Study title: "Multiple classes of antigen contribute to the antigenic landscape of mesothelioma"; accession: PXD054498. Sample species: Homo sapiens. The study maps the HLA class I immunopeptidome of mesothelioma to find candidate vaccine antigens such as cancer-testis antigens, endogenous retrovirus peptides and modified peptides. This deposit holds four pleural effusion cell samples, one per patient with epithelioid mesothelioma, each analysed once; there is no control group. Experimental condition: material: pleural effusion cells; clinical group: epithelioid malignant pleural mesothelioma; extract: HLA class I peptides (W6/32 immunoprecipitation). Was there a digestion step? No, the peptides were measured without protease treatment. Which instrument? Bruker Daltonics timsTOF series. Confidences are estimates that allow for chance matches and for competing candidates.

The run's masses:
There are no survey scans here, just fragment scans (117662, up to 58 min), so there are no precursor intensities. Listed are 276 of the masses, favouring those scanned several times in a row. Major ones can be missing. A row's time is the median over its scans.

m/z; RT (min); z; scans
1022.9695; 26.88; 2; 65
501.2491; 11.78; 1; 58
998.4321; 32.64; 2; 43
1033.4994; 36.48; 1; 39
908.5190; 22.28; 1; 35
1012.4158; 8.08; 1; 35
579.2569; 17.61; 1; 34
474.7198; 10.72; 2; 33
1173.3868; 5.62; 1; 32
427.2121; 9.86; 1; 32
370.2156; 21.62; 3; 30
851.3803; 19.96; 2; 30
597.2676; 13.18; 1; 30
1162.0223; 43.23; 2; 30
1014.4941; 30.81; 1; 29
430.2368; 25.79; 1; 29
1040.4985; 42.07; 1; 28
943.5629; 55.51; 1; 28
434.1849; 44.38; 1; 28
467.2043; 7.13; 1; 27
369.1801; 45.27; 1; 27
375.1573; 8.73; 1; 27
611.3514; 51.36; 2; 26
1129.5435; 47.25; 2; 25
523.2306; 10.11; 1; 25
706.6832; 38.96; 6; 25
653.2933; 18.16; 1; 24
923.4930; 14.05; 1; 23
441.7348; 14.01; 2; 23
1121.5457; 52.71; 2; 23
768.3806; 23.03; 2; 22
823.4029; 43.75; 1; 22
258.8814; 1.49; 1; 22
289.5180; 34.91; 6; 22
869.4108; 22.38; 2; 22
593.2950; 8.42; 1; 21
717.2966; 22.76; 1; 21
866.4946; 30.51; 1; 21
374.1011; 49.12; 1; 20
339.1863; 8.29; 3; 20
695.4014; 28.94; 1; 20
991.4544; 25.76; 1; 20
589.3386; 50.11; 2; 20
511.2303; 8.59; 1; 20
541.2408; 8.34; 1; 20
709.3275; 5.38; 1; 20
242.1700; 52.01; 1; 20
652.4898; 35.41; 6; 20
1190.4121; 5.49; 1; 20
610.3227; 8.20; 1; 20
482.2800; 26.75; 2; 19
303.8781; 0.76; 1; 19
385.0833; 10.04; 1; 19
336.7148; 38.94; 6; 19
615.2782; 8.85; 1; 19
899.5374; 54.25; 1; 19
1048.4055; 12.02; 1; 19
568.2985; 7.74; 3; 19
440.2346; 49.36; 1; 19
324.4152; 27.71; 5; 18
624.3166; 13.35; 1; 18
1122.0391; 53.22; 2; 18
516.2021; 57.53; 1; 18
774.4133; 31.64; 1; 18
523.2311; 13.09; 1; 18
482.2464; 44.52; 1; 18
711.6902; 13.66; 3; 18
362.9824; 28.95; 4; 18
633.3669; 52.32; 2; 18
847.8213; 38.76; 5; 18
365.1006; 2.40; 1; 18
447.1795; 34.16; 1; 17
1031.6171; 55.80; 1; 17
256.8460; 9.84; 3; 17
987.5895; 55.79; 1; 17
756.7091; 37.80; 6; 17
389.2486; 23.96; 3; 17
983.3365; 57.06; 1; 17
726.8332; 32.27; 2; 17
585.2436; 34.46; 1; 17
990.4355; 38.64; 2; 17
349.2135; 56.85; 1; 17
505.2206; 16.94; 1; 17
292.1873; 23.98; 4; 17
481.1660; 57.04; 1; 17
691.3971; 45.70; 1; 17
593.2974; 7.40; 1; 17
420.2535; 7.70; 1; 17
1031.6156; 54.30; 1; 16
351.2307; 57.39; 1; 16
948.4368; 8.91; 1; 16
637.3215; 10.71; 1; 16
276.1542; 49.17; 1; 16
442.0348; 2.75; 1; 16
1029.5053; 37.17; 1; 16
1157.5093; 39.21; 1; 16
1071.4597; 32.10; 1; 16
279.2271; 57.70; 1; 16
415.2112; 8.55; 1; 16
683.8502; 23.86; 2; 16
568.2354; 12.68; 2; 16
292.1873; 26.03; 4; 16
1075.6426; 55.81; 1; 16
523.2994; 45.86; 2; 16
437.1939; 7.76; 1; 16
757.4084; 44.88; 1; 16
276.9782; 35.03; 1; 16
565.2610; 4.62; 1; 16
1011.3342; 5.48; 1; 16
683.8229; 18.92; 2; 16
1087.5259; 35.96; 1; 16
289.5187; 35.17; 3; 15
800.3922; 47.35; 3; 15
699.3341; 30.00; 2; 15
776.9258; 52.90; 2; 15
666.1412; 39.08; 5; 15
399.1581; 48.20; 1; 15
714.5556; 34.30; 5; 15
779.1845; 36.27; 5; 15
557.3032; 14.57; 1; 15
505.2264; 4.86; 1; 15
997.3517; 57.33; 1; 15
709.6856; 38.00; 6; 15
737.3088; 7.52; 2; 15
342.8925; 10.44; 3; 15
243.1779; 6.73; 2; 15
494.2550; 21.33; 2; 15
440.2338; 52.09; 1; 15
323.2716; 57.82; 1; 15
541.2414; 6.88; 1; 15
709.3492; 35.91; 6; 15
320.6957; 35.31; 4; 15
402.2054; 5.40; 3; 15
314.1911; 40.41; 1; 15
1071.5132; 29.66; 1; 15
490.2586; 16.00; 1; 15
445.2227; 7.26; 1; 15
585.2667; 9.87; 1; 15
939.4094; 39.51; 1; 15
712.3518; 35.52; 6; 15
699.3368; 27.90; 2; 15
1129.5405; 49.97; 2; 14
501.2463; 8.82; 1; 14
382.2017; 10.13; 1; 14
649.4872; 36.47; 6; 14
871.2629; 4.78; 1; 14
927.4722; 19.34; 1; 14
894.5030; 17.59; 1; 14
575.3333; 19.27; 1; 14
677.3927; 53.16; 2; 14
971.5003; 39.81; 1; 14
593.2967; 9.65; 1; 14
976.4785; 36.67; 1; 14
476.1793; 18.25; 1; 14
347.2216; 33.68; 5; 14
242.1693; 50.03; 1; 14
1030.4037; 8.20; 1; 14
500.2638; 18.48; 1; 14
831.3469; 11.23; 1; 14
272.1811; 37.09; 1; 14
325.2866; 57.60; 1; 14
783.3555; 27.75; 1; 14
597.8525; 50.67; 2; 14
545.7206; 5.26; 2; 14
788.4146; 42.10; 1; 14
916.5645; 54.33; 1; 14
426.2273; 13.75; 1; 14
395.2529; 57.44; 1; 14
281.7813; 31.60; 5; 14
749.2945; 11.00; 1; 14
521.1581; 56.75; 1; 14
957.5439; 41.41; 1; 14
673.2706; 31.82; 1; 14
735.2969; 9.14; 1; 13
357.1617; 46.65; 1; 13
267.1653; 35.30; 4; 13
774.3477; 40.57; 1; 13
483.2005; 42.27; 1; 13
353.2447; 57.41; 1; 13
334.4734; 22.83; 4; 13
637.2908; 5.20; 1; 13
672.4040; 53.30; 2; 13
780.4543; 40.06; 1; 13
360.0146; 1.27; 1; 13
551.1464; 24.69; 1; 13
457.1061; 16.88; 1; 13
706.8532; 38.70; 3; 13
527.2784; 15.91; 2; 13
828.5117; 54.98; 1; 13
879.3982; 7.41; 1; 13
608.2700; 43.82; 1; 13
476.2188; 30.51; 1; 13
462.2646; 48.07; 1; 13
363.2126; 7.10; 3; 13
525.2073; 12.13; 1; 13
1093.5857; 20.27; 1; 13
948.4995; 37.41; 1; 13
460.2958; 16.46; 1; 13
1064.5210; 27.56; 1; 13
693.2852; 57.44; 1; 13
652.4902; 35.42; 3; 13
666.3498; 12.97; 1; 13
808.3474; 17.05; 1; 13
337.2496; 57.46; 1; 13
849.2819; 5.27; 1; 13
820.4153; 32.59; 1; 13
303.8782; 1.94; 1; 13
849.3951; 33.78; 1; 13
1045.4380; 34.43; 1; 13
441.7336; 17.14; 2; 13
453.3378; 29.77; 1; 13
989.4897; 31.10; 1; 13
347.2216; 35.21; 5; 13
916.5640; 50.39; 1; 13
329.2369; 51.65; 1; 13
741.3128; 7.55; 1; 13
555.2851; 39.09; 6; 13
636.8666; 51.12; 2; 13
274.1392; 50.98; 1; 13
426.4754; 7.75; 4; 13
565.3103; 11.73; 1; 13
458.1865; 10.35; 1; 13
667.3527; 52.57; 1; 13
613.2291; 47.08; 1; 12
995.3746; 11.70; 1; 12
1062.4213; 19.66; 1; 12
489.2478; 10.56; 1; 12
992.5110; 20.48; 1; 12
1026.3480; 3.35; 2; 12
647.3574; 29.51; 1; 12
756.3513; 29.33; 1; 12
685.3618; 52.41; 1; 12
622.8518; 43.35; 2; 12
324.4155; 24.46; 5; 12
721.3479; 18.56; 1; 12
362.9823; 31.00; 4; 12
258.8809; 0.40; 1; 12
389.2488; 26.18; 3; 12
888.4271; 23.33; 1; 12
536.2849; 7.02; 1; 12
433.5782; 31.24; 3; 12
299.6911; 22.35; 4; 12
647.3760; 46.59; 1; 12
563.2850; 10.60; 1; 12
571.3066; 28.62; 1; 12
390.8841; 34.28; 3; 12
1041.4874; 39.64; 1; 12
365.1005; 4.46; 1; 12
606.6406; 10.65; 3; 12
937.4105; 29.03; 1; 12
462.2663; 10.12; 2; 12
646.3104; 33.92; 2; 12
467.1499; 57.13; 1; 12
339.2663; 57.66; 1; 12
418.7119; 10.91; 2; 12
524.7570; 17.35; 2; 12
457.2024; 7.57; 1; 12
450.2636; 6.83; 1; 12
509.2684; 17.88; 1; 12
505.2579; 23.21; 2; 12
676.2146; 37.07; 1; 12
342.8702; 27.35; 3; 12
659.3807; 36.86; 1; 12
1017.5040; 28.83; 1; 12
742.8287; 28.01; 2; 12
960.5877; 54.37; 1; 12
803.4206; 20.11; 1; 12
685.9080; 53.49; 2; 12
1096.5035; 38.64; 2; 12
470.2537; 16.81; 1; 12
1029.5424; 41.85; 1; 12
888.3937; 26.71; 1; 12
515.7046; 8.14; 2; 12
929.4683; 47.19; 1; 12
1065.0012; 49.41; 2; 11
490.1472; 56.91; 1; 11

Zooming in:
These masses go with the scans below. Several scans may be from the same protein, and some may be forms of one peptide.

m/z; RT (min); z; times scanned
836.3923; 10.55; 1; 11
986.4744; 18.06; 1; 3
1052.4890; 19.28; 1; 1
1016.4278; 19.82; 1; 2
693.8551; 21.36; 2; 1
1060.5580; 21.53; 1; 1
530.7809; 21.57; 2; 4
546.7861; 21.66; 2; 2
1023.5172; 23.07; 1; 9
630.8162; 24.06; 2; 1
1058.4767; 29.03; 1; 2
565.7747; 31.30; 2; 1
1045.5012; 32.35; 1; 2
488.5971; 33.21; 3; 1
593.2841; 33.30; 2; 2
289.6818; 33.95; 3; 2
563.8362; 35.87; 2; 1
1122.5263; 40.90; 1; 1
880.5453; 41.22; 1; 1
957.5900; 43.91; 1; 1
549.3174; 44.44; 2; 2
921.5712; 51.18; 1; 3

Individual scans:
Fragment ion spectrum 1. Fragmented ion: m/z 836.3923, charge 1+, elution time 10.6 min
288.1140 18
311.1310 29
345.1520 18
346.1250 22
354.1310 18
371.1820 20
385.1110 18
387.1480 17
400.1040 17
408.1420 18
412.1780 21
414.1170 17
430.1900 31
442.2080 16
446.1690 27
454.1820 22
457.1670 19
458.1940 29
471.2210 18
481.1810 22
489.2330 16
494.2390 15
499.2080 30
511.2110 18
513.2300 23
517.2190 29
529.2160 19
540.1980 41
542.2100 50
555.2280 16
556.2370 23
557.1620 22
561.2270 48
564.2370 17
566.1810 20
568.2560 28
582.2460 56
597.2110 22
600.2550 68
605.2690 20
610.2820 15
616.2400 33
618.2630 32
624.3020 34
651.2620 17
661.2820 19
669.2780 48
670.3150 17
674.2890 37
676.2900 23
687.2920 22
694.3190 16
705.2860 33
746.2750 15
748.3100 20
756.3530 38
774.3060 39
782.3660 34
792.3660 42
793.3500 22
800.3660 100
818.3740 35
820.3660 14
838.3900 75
Peptide matches: {"AAAESSTSL": 0.99}
Marked peaks: 600.2550 b7-H2O+; 818.3740 precursor-H2O+; 705.2860 b8+; 618.2630 b7+; 430.1900 b5+; 499.2080 b6-H2O+; 517.2190 b6+; 687.2920 b8-H2O+; 412.1780 b5-H2O+; 605.2690 y6-H2O+; 288.1140 internal AES; 694.3190 y7+; 494.2390 y5+

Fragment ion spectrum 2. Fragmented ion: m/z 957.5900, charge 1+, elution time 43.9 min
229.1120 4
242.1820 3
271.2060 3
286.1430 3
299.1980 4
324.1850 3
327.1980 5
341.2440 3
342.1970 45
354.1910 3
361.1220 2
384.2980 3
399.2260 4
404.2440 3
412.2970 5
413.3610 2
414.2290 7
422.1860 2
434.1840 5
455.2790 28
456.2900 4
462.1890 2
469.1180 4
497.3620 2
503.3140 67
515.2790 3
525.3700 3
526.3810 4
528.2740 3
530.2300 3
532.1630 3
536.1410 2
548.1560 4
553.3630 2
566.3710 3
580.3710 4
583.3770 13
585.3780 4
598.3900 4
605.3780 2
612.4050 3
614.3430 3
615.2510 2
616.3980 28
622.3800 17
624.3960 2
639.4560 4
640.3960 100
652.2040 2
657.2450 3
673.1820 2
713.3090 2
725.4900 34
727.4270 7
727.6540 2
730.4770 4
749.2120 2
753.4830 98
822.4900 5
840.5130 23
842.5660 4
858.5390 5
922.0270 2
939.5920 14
Peptide matches: {"DLIIKGISV": 0.99}
Marked peaks: 640.3960 b6+; 753.4830 b7+; 503.3140 y5+; 342.1970 b3+; 725.4900 a7+; 616.3980 y6+; 455.2790 b4+; 840.5130 b8+; 622.3800 b6-H2O+; 939.5920 precursor-H2O+; 583.3770 b5+; 822.4900 b8-H2O+; 229.1120 b2+; 842.5660 y8+; 598.3900 y6-H2O+; 456.2900 b4+ 13C; 242.1820 internal IK; 612.4050 a6+

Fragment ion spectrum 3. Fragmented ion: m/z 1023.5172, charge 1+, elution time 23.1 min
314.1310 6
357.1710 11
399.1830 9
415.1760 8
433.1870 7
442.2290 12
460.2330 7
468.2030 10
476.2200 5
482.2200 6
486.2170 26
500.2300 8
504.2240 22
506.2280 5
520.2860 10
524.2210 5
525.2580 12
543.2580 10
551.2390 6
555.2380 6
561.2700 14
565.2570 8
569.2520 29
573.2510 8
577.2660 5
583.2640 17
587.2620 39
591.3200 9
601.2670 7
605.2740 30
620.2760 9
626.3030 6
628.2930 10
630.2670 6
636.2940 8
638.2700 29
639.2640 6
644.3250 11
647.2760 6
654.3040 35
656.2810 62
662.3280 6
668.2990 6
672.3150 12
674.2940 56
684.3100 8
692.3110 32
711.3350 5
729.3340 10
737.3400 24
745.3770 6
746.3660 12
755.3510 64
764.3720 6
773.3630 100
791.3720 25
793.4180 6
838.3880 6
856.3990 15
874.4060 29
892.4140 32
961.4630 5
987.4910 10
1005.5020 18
Peptide matches: {"TETTATSVTL": 0.99}
Marked peaks: 773.3630 b8-H2O+; 674.2940 b7-H2O+; 587.2620 b6-H2O+; 692.3110 b7+; 892.4140 b9+; 605.2740 b6+; 874.4060 b9-H2O+; 486.2170 b5-H2O+; 791.3720 b8+; 504.2240 b5+; 1005.5020 precursor-H2O+; 520.2860 y5+; 591.3200 y6+; 433.1870 b4+; 793.4180 y8+

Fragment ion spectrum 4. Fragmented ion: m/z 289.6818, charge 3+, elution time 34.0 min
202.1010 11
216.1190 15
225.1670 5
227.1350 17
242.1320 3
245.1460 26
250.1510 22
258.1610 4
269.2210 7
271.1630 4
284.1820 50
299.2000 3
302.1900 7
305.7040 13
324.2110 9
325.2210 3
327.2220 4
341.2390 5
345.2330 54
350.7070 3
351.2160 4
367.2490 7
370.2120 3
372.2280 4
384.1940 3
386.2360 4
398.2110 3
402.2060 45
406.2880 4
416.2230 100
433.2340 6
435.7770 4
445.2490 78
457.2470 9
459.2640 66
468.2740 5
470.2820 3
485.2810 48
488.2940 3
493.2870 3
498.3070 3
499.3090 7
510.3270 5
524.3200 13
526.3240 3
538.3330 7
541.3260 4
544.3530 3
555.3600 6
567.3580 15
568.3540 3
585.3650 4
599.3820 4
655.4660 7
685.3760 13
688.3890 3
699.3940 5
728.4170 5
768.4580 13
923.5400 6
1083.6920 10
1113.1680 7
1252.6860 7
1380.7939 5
Peptide matches: unidentified

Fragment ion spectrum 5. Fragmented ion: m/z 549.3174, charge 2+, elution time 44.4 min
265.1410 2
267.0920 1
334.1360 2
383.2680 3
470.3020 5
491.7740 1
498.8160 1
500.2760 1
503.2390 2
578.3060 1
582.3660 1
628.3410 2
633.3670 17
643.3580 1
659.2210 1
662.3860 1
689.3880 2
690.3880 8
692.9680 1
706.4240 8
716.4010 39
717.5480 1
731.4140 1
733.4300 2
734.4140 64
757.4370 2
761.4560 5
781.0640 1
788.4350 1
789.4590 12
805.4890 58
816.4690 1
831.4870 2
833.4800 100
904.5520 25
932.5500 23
Peptide matches: {"RIISYTVVF": 0.99}
Marked peaks: 833.4800 b7+; 734.4140 b6+; 805.4890 a7+; 716.4010 b6-H2O+; 904.5520 a8+; 932.5500 b8+; 633.3670 b5+; 706.4240 a6+; 470.3020 b4+; 383.2680 b3+

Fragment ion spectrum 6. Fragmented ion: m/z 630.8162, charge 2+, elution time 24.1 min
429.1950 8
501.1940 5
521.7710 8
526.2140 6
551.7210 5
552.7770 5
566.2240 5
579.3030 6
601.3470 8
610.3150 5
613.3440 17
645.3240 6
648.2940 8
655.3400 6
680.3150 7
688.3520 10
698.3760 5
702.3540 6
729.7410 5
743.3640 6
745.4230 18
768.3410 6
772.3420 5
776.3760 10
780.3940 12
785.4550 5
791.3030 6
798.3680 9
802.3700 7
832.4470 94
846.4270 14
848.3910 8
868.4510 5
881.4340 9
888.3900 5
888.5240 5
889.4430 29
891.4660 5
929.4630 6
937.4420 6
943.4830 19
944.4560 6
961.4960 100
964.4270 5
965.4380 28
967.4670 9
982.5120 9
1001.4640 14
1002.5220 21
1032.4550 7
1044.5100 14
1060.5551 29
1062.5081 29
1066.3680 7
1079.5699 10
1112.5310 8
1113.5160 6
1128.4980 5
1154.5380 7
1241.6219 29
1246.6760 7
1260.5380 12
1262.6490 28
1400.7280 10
Peptide matches: {"AEVESDTRIQL": 0.95}
Marked peaks: 961.4960 y8+; 832.4470 y7+; 1060.5551 y9+; 943.4830 y8-H2O+; 745.4230 y6+; 613.3440 y5-NH3+; 1001.4640 b9+; 521.7710 y9-H2O++; 429.1950 b4+; 1112.5310 b10-NH3+; 944.4560 y8-NH3+; 1113.5160 b10-NH3+ 13C; 888.3900 b8+

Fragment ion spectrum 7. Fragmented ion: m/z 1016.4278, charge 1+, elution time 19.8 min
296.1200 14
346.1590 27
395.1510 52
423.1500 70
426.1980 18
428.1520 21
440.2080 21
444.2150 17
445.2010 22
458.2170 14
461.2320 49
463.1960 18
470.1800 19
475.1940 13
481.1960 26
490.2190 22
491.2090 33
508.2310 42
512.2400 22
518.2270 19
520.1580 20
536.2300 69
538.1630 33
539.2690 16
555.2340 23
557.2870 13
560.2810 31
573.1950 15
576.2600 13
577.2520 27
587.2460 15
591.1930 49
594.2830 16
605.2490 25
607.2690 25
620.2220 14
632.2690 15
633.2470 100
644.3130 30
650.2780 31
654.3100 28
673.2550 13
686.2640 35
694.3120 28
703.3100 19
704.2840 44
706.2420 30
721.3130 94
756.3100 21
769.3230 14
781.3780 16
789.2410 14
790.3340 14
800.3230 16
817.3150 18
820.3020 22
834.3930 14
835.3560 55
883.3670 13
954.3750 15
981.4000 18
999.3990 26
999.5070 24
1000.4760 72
Peptide matches: {"GSDYINANY": 0.99}
Marked peaks: 633.2470 b6-NH3+; 721.3130 b7+; 423.1500 b4+; 536.2300 b5+; 835.3560 b8+; 395.1510 a4+; 704.2840 b7-NH3+; 508.2310 a5+; 650.2780 b6+; 577.2520 y5-NH3+; 999.3990 precursor-NH3+; 481.1960 y4+; 518.2270 b5-H2O+; 703.3100 b7-H2O+; 463.1960 y4-H2O+; 594.2830 y5+; 632.2690 b6-H2O+; 296.1200 y2+

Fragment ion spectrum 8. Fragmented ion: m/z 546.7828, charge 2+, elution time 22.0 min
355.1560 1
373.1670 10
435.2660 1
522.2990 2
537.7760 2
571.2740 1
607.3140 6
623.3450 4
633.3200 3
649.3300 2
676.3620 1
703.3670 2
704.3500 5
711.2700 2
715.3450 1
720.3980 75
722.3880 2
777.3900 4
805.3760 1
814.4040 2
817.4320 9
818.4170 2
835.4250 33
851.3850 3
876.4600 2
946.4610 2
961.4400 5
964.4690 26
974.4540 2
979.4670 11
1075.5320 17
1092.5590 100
Peptide matches: {"KEDPTSFRL": 0.99}
Marked peaks: 1092.5590 precursor+; 720.3980 y6+; 835.4250 y7+; 964.4690 y8+; 373.1670 b3+; 817.4320 y7-H2O+; 623.3450 y5+; 522.2990 y4+; 946.4610 y8-H2O+; 537.7760 precursor-H2O++; 703.3670 y6-NH3+; 818.4170 y7-NH3+; 571.2740 b5+; 355.1560 b3-H2O+; 805.3760 b7+; 435.2660 y3+

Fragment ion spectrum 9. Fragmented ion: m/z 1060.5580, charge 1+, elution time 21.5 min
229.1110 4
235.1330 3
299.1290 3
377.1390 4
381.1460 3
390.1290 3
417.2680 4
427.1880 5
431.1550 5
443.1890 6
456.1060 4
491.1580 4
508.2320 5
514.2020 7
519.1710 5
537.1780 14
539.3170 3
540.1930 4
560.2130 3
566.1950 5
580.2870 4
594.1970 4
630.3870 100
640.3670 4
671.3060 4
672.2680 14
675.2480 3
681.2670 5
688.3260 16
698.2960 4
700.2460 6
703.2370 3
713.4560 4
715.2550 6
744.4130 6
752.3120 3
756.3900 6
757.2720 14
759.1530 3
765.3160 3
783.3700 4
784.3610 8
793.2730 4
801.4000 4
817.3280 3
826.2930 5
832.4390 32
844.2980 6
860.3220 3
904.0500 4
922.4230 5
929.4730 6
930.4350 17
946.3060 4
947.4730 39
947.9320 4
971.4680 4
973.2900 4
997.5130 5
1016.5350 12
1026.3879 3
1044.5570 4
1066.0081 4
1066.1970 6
Compared with scan 6, this peptide measures about 200.07 Da lighter. The peaks in common include scan 6's y7+. Shifted by that mass: that scan's b8+ to 688.3260 (b6+ here), b9+ to 801.4000 (b7+ here).
Peptide matches: {"VESDTRIQL": 0.99}
Marked peaks: 630.3870 y5+; 832.4390 y7+; 688.3260 b6+; 784.3610 b7-NH3+; 514.2020 b5-H2O+; 929.4730 b8+; 229.1110 b2+; 671.3060 b6-NH3+; 783.3700 b7-H2O+; 801.4000 b7+

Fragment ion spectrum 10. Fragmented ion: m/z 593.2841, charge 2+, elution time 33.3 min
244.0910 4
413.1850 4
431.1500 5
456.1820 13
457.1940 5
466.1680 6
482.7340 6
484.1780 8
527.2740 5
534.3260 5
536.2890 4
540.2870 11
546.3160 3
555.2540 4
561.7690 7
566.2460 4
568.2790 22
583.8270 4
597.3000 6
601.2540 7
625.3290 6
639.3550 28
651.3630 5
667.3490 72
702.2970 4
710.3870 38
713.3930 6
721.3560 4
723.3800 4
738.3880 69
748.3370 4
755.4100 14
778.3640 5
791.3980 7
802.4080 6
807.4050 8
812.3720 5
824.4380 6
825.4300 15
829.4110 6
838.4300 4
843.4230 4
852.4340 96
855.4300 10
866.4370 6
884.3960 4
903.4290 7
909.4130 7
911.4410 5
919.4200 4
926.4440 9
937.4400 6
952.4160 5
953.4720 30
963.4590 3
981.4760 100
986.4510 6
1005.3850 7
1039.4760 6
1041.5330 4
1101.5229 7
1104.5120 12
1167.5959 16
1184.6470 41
Peptide matches: {"RTYFVANEW": 0.99}
Marked peaks: 981.4760 b8+; 852.4340 b7+; 667.3490 b5+; 738.3880 b6+; 710.3870 a6+; 953.4720 a8+; 639.3550 a5+; 568.2790 b4+; 540.2870 a4+; 601.2540 y5-NH3+; 482.7340 b8-NH3++; 824.4380 a7+; 431.1500 y3-NH3+; 244.0910 internal NE; 721.3560 b6-NH3+; 748.3370 y6-NH3+; 963.4590 b8-H2O+

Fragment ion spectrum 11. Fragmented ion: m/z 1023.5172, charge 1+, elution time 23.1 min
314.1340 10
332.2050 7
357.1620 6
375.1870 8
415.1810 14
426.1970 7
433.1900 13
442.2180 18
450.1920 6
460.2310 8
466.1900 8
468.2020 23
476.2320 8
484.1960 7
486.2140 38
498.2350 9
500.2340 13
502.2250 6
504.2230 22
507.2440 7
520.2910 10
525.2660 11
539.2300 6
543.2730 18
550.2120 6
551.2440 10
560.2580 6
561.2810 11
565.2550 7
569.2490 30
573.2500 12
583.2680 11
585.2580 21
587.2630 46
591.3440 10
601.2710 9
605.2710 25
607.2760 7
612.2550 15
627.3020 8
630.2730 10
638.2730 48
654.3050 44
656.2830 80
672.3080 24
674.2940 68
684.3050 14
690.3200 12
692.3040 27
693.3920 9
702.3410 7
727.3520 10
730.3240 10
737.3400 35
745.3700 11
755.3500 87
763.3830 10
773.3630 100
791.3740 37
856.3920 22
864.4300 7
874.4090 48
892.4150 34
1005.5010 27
The same precursor as scan 3 and at about the same time. The peaks in common include that scan's b4+, b5+, b6+, b7+, b8+, b9+ and y5+.
Peptide matches: {"TETTATSVTL": 0.99}
Marked peaks: 773.3630 b8-H2O+; 674.2940 b7-H2O+; 874.4090 b9-H2O+; 587.2630 b6-H2O+; 486.2140 b5-H2O+; 791.3740 b8+; 892.4150 b9+; 692.3040 b7+; 1005.5010 precursor-H2O+; 605.2710 b6+; 504.2230 b5+; 433.1900 b4+; 763.3830 a8+; 520.2910 y5+; 476.2320 a5+; 375.1870 internal TTAT; 864.4300 a9+

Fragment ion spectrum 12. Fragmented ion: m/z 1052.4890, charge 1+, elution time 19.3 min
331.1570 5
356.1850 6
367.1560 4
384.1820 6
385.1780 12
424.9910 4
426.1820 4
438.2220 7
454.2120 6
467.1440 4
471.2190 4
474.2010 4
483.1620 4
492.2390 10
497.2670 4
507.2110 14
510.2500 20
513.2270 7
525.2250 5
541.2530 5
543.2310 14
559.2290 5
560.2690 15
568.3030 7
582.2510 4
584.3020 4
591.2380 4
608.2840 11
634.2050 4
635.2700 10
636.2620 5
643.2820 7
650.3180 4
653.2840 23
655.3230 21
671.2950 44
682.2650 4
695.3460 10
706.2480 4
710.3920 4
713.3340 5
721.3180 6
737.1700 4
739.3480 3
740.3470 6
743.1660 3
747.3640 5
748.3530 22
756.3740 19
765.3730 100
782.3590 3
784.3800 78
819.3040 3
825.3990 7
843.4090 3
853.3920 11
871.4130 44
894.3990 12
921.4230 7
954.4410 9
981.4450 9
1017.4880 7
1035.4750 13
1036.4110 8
Peptide matches: {"ASEPSAQLSY": 0.99}
Marked peaks: 765.3730 y7+; 784.3800 b8+; 871.4130 b9+; 671.2950 b7+; 653.2840 b7-H2O+; 748.3530 y7-NH3+; 510.2500 y4+; 756.3740 a8+; 543.2310 b6+; 1035.4750 precursor-NH3+; 894.3990 y8+; 385.1780 b4+; 853.3920 b9-H2O+; 492.2390 y4-H2O+; 981.4450 y9+; 384.1820 internal PSAQ; 525.2250 b6-H2O+; 747.3640 y7-H2O+; 650.3180 y6-H2O+; 497.2670 internal PSAQL; 584.3020 internal PSAQLS; 843.4090 a9+

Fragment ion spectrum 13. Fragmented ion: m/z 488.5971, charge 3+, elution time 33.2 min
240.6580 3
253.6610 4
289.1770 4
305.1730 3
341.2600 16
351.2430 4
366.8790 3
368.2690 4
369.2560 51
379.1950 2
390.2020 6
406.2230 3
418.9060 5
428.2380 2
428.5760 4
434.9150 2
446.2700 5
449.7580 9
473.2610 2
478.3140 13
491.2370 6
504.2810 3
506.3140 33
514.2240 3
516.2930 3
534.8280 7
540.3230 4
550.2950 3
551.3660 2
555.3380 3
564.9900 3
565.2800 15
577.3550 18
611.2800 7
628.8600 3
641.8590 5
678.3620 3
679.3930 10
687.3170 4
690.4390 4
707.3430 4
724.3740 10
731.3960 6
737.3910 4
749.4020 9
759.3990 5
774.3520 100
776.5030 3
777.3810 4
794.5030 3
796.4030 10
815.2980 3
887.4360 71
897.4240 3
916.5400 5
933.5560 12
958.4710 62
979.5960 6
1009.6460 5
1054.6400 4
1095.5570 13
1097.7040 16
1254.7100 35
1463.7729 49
Peptide matches: {"RVLHAISRYWY": 0.99}
Marked peaks: 774.3520 y5+; 887.4360 y6+; 958.4710 y7+; 369.2560 b3+; 1463.7729 precursor+; 506.3140 b4+; 577.3550 b5+; 341.2600 a3+; 478.3140 a4+; 1095.5570 y8+; 933.5560 b8+; 641.8590 b10++; 916.5400 b8-NH3+; 253.6610 b4++; 687.3170 y4+; 351.2430 b3-H2O+; 289.1770 b5++; 690.4390 b6+

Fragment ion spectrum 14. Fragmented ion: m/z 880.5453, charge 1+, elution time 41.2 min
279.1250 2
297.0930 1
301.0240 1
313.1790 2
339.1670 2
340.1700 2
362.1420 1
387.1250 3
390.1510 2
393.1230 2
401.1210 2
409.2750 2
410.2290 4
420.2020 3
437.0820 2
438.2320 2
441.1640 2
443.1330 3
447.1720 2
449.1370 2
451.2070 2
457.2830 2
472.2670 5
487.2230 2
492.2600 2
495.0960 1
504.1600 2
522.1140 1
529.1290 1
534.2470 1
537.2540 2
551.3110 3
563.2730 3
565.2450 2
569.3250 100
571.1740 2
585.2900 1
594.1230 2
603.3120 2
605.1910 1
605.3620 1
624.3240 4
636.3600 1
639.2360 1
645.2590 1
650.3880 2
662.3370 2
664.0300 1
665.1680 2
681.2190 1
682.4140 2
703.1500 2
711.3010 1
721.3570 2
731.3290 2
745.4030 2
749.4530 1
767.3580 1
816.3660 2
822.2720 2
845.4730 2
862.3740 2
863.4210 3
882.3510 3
Peptide matches: {"VVIPPGSVL": 0.90}
Marked peaks: 569.3250 y6+; 472.2670 y5+; 551.3110 y6-H2O+; 409.2750 b4+; 682.4140 y7+; 438.2320 internal PPGSV; 650.3880 b7+; 339.1670 internal PPGS; 749.4530 b8+

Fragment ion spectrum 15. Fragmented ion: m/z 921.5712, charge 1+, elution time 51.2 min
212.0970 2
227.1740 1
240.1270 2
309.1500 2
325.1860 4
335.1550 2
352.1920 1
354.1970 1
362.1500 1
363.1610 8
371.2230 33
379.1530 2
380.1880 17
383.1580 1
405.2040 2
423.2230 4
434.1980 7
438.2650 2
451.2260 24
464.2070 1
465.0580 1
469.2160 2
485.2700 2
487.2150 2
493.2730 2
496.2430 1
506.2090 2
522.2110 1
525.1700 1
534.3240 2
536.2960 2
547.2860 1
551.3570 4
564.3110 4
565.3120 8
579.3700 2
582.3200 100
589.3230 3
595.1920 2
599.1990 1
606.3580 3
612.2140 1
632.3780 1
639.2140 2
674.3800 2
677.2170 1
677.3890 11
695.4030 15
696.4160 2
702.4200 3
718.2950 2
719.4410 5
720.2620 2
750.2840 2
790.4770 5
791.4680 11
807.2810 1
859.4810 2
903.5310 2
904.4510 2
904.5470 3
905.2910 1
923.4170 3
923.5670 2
Peptide matches: {"IIIPNPAAL": 0.99}
Marked peaks: 582.3200 y6+; 371.2230 y4+; 451.2260 internal PNPAA; 380.1880 internal PNPA; 695.4030 y7+; 791.4680 y8-NH3+; 719.4410 b7+; 790.4770 b8+; 551.3570 b5+; 325.1860 internal IPN; 904.5470 precursor-NH3+; 702.4200 b7-NH3+; 534.3240 b5-NH3+; 696.4160 y7+ 13C; 485.2700 y5+; 438.2650 internal IIPN; 309.1500 internal PNP; 227.1740 b2+

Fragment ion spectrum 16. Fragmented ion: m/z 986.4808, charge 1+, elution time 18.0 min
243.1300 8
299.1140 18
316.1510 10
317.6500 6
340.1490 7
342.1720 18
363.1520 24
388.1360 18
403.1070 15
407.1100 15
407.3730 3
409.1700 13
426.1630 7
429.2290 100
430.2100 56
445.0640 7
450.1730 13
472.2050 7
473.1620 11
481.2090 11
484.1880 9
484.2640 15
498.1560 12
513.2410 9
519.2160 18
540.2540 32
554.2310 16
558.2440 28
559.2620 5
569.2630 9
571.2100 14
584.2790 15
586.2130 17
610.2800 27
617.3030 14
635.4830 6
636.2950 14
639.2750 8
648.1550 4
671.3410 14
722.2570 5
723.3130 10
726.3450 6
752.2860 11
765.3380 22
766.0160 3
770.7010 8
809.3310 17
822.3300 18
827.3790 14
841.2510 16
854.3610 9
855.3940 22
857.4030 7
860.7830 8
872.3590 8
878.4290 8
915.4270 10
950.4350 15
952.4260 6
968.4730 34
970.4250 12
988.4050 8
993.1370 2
Peptide matches: {"SEVNQPAEL": 0.98}
Marked peaks: 429.2290 y4+; 430.2100 b4+; 968.4730 precursor-H2O+; 540.2540 b5-H2O+; 558.2440 b5+; 855.3940 b8+; 671.3410 y6+; 316.1510 b3+; 726.3450 b7+

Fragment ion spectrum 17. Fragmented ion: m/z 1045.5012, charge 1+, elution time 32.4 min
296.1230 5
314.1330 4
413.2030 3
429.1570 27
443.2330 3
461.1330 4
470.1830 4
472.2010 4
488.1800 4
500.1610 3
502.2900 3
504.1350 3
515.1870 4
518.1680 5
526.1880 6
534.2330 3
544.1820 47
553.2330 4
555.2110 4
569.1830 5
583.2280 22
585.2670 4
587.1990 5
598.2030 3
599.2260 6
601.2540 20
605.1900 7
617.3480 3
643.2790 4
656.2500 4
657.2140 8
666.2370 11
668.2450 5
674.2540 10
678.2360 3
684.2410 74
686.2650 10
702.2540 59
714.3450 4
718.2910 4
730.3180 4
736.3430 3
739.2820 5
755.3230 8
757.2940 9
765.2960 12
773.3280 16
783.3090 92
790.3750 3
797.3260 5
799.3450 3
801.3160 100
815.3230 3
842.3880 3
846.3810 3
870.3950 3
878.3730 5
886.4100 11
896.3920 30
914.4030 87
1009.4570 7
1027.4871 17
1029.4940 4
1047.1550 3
Peptide matches: {"PSEDDGTVLL": 0.98}
Marked peaks: 801.3160 b8+; 783.3090 b8-H2O+; 914.4030 b9+; 684.2410 b7-H2O+; 702.2540 b7+; 544.1820 b5+; 896.3920 b9-H2O+; 429.1570 b4+; 1027.4871 precursor-H2O+; 773.3280 a8+; 886.4100 a9+; 674.2540 a7+; 314.1330 b3+; 617.3480 y6+

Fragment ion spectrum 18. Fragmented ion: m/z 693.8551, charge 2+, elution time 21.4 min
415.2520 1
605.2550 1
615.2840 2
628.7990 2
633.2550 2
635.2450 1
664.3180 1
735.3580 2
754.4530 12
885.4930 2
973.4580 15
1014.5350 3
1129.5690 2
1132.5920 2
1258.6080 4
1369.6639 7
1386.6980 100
Peptide matches: {"KEDEMPVGRNVL": 0.90}
Marked peaks: 1386.6980 precursor+; 754.4530 y7+; 1258.6080 y11+; 1014.5350 y9+; 1129.5690 y10+; 885.4930 y8+; 633.2550 b5+; 605.2550 a5+

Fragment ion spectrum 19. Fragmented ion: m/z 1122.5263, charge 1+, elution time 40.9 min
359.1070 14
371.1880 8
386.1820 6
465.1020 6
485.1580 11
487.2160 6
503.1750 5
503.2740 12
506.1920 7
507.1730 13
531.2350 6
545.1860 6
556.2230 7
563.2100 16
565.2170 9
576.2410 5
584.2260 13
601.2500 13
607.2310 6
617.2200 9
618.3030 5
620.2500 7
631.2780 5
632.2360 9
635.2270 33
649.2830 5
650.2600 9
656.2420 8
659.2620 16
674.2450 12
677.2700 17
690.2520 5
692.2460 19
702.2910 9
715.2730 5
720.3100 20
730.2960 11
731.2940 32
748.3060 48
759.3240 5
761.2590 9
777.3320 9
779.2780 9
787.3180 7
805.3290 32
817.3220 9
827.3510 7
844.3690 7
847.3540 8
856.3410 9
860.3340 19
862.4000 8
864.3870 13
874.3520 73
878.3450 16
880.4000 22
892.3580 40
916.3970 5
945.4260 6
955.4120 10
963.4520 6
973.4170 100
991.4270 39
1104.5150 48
Peptide matches: {"IEFDDGAGSVL": 0.99}
Marked peaks: 973.4170 b10-H2O+; 874.3520 b9-H2O+; 748.3060 b7+; 1104.5150 precursor-H2O+; 892.3580 b9+; 991.4270 b10+; 805.3290 b8+; 880.4000 y9+; 720.3100 a7+; 677.2700 b6+; 659.2620 b6-H2O+; 507.1730 internal EFDD; 503.2740 y6+; 730.2960 b7-H2O+; 777.3320 a8+; 620.2500 b5+; 787.3180 b8-H2O+; 618.3030 y7+; 649.2830 a6+

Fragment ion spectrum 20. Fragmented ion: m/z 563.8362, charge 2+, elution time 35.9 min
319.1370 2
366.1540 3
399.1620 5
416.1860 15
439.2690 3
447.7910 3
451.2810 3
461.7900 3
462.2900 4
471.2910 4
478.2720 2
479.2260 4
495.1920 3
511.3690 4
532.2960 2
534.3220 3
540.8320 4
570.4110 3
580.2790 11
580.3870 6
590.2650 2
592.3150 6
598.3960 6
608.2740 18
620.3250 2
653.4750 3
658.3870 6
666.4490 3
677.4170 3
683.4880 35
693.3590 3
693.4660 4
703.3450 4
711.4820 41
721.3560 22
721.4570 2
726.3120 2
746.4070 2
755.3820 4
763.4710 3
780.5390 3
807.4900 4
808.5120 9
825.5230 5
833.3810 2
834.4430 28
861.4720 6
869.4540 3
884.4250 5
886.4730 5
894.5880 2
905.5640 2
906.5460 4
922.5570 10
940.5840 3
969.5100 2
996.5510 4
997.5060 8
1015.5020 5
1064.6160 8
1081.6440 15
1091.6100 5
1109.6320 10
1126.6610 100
Peptide matches: {"RLLKSLPNW": 0.99}
Marked peaks: 1126.6610 precursor+; 711.4820 b6+; 683.4880 a6+; 416.1860 y3+; 922.5570 b8+; 808.5120 b7+; 580.3870 b5-H2O+; 598.3960 b5+; 399.1620 y3-NH3+; 511.3690 b4+; 693.4660 b6-H2O+; 461.7900 b8++; 780.5390 a7+; 319.1370 y2+; 894.5880 a8+; 905.5640 b8-NH3+
Probable co-eluting peptide: IENNHILYL [z=2] - 608.2740 b5+; 658.3870 y5+; 721.3560 b6+; 834.4430 b7+; 886.4730 y7+; 997.5060 b8+; 1015.5020 y8+

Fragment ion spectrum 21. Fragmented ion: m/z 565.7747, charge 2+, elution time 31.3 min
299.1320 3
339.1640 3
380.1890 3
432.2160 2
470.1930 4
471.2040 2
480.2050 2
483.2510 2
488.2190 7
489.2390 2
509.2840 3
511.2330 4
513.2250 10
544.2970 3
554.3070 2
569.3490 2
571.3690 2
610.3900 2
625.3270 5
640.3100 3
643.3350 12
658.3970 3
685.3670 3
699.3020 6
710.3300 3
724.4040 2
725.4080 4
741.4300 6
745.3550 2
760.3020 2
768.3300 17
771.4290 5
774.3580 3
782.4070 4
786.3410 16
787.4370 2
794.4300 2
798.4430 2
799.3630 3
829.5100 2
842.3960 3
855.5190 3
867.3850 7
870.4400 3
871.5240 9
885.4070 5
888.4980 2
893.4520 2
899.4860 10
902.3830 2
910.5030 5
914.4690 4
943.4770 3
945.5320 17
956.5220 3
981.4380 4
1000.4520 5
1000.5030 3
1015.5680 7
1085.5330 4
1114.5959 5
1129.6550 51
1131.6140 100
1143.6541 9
Peptide matches: {"QEVMPGGSVNL": 0.99}
Marked peaks: 768.3300 b8-H2O+; 786.3410 b8+; 643.3350 y7+; 488.2190 b4+; 867.3850 b9-H2O+; 699.3020 b7+; 885.4070 b9+; 625.3270 y7-H2O+; 981.4380 b10-H2O+; 470.1930 b4-H2O+; 339.1640 b3-H2O+; 299.1320 internal PGGS; 774.3580 y8+; 471.2040 b4-H2O+ 13C

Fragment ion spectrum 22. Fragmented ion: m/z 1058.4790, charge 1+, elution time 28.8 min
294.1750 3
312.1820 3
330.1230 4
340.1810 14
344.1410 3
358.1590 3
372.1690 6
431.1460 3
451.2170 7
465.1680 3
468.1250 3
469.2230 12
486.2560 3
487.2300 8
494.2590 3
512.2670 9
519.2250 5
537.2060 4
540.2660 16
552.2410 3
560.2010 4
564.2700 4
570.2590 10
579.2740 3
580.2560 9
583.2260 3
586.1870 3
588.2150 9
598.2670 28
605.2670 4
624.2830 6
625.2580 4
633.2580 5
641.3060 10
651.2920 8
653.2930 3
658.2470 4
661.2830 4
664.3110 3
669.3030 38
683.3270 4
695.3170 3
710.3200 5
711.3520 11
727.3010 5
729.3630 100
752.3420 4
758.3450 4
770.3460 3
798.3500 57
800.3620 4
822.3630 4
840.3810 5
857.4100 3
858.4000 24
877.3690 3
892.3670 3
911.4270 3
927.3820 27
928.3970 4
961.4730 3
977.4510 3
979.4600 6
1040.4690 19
Peptide matches: {"AEEPIEEEL": 0.98}
Marked peaks: 729.3630 y6+; 798.3500 b7+; 669.3030 b6+; 598.2670 internal PIEEE; 927.3820 b8+; 858.4000 y7+; 1040.4690 precursor-H2O+; 540.2660 b5+; 340.1810 internal EPI; 469.2230 internal EEPI; 711.3520 y6-H2O+; 641.3060 a6+; 512.2670 a5+; 651.2920 b6-H2O+; 372.1690 y3-H2O+; 840.3810 y7-H2O+; 519.2250 y4+; 928.3970 b8+ 13C; 330.1230 b3+; 770.3460 a7+

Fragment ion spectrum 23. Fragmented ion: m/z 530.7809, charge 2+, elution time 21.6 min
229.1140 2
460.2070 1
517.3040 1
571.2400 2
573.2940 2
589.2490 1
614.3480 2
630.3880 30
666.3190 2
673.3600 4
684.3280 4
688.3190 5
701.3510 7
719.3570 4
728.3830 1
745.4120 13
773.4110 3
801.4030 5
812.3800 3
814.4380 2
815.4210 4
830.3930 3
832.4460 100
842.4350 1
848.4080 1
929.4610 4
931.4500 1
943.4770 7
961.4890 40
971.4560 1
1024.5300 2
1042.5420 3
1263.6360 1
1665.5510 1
Same neutral mass as scan 9, in a different charge state and at about the same time. Shared peaks include that scan's b2+, b6+, b7+, b8+, y5+ and y7+.
Peptide matches: {"VESDTRIQL": 0.99}
Marked peaks: 832.4460 y7+; 961.4890 y8+; 630.3880 y5+; 745.4120 y6+; 943.4770 y8-H2O+; 801.4030 b7+; 688.3190 b6+; 815.4210 y7-NH3+; 929.4610 b8+; 773.4110 a7+; 814.4380 y7-H2O+; 229.1140 b2+; 728.3830 y6-NH3+; 460.2070 internal SDTR

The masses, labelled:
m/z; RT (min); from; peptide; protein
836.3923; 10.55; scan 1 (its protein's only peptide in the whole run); AAAESSTSL; SLC2A13 (rests on one peptide)
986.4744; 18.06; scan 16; SEVNQPAEL; SEC23B
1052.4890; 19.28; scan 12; ASEPSAQLSY; EXOC4
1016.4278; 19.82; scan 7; GSDYINANY; PTPRF (or a close relative)
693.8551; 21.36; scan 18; KEDEMPVGRNVL; PTPRF
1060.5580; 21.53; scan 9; VESDTRIQL; PTPRF
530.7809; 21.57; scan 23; VESDTRIQL; PTPRF
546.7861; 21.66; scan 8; KEDPTSFRL; SEC23B
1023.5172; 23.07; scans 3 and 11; TETTATSVTL; PTPRF
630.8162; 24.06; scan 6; AEVESDTRIQL; PTPRF
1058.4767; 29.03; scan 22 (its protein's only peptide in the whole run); AEEPIEEEL; RBSN (rests on one peptide)
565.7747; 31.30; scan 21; QEVMPGGSVNL; PTPRF
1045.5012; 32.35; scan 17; PSEDDGTVLL; TARDBP
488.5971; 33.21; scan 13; RVLHAISRYWY; TRIP12
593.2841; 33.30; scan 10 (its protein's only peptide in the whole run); RTYFVANEW; TMEM67 (rests on one peptide)
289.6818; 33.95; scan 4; no label; -
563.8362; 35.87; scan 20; RLLKSLPNW; EXOC4
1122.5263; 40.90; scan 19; IEFDDGAGSVL; PTPRF
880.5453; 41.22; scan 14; VVIPPGSVL; GLIS2
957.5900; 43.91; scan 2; DLIIKGISV; TARDBP
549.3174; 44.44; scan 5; RIISYTVVF; PTPRF
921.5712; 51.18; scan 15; IIIPNPAAL; GLIS2

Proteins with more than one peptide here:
- Scans 2 and 17: 2 peptides of TAR DNA-binding protein 43 (TARDBP, Q13148). These scans cover residues 19-28 and 247-255 of its 414 residues.
- Scans 3, 5, 6, 7, 9, 11, 18, 19, 21 and 23: 8 peptides of Receptor-type tyrosine-protein phosphatase F (PTPRF, P10586). These scans cover residues 81-91, 241-251, 274-285, 328-337, 520-530, 947-955 and 1402-1410 of its 1907 residues. 1 of the peptides could also come from a close relative.
- Scans 8 and 16: 2 peptides of Protein transport protein Sec23B (SEC23B, Q15437). These scans cover residues 102-110 and 564-572 of its 767 residues.
- Scans 12 and 20: 2 peptides of Exocyst complex component 4 (EXOC4, Q96A65). These scans cover residues 409-418 and 647-655 of its 974 residues.
- Scans 14 and 15: 2 peptides of Zinc finger protein GLIS2 (GLIS2, Q9BZE0). These scans cover residues 353-361 and 509-517 of its 524 residues.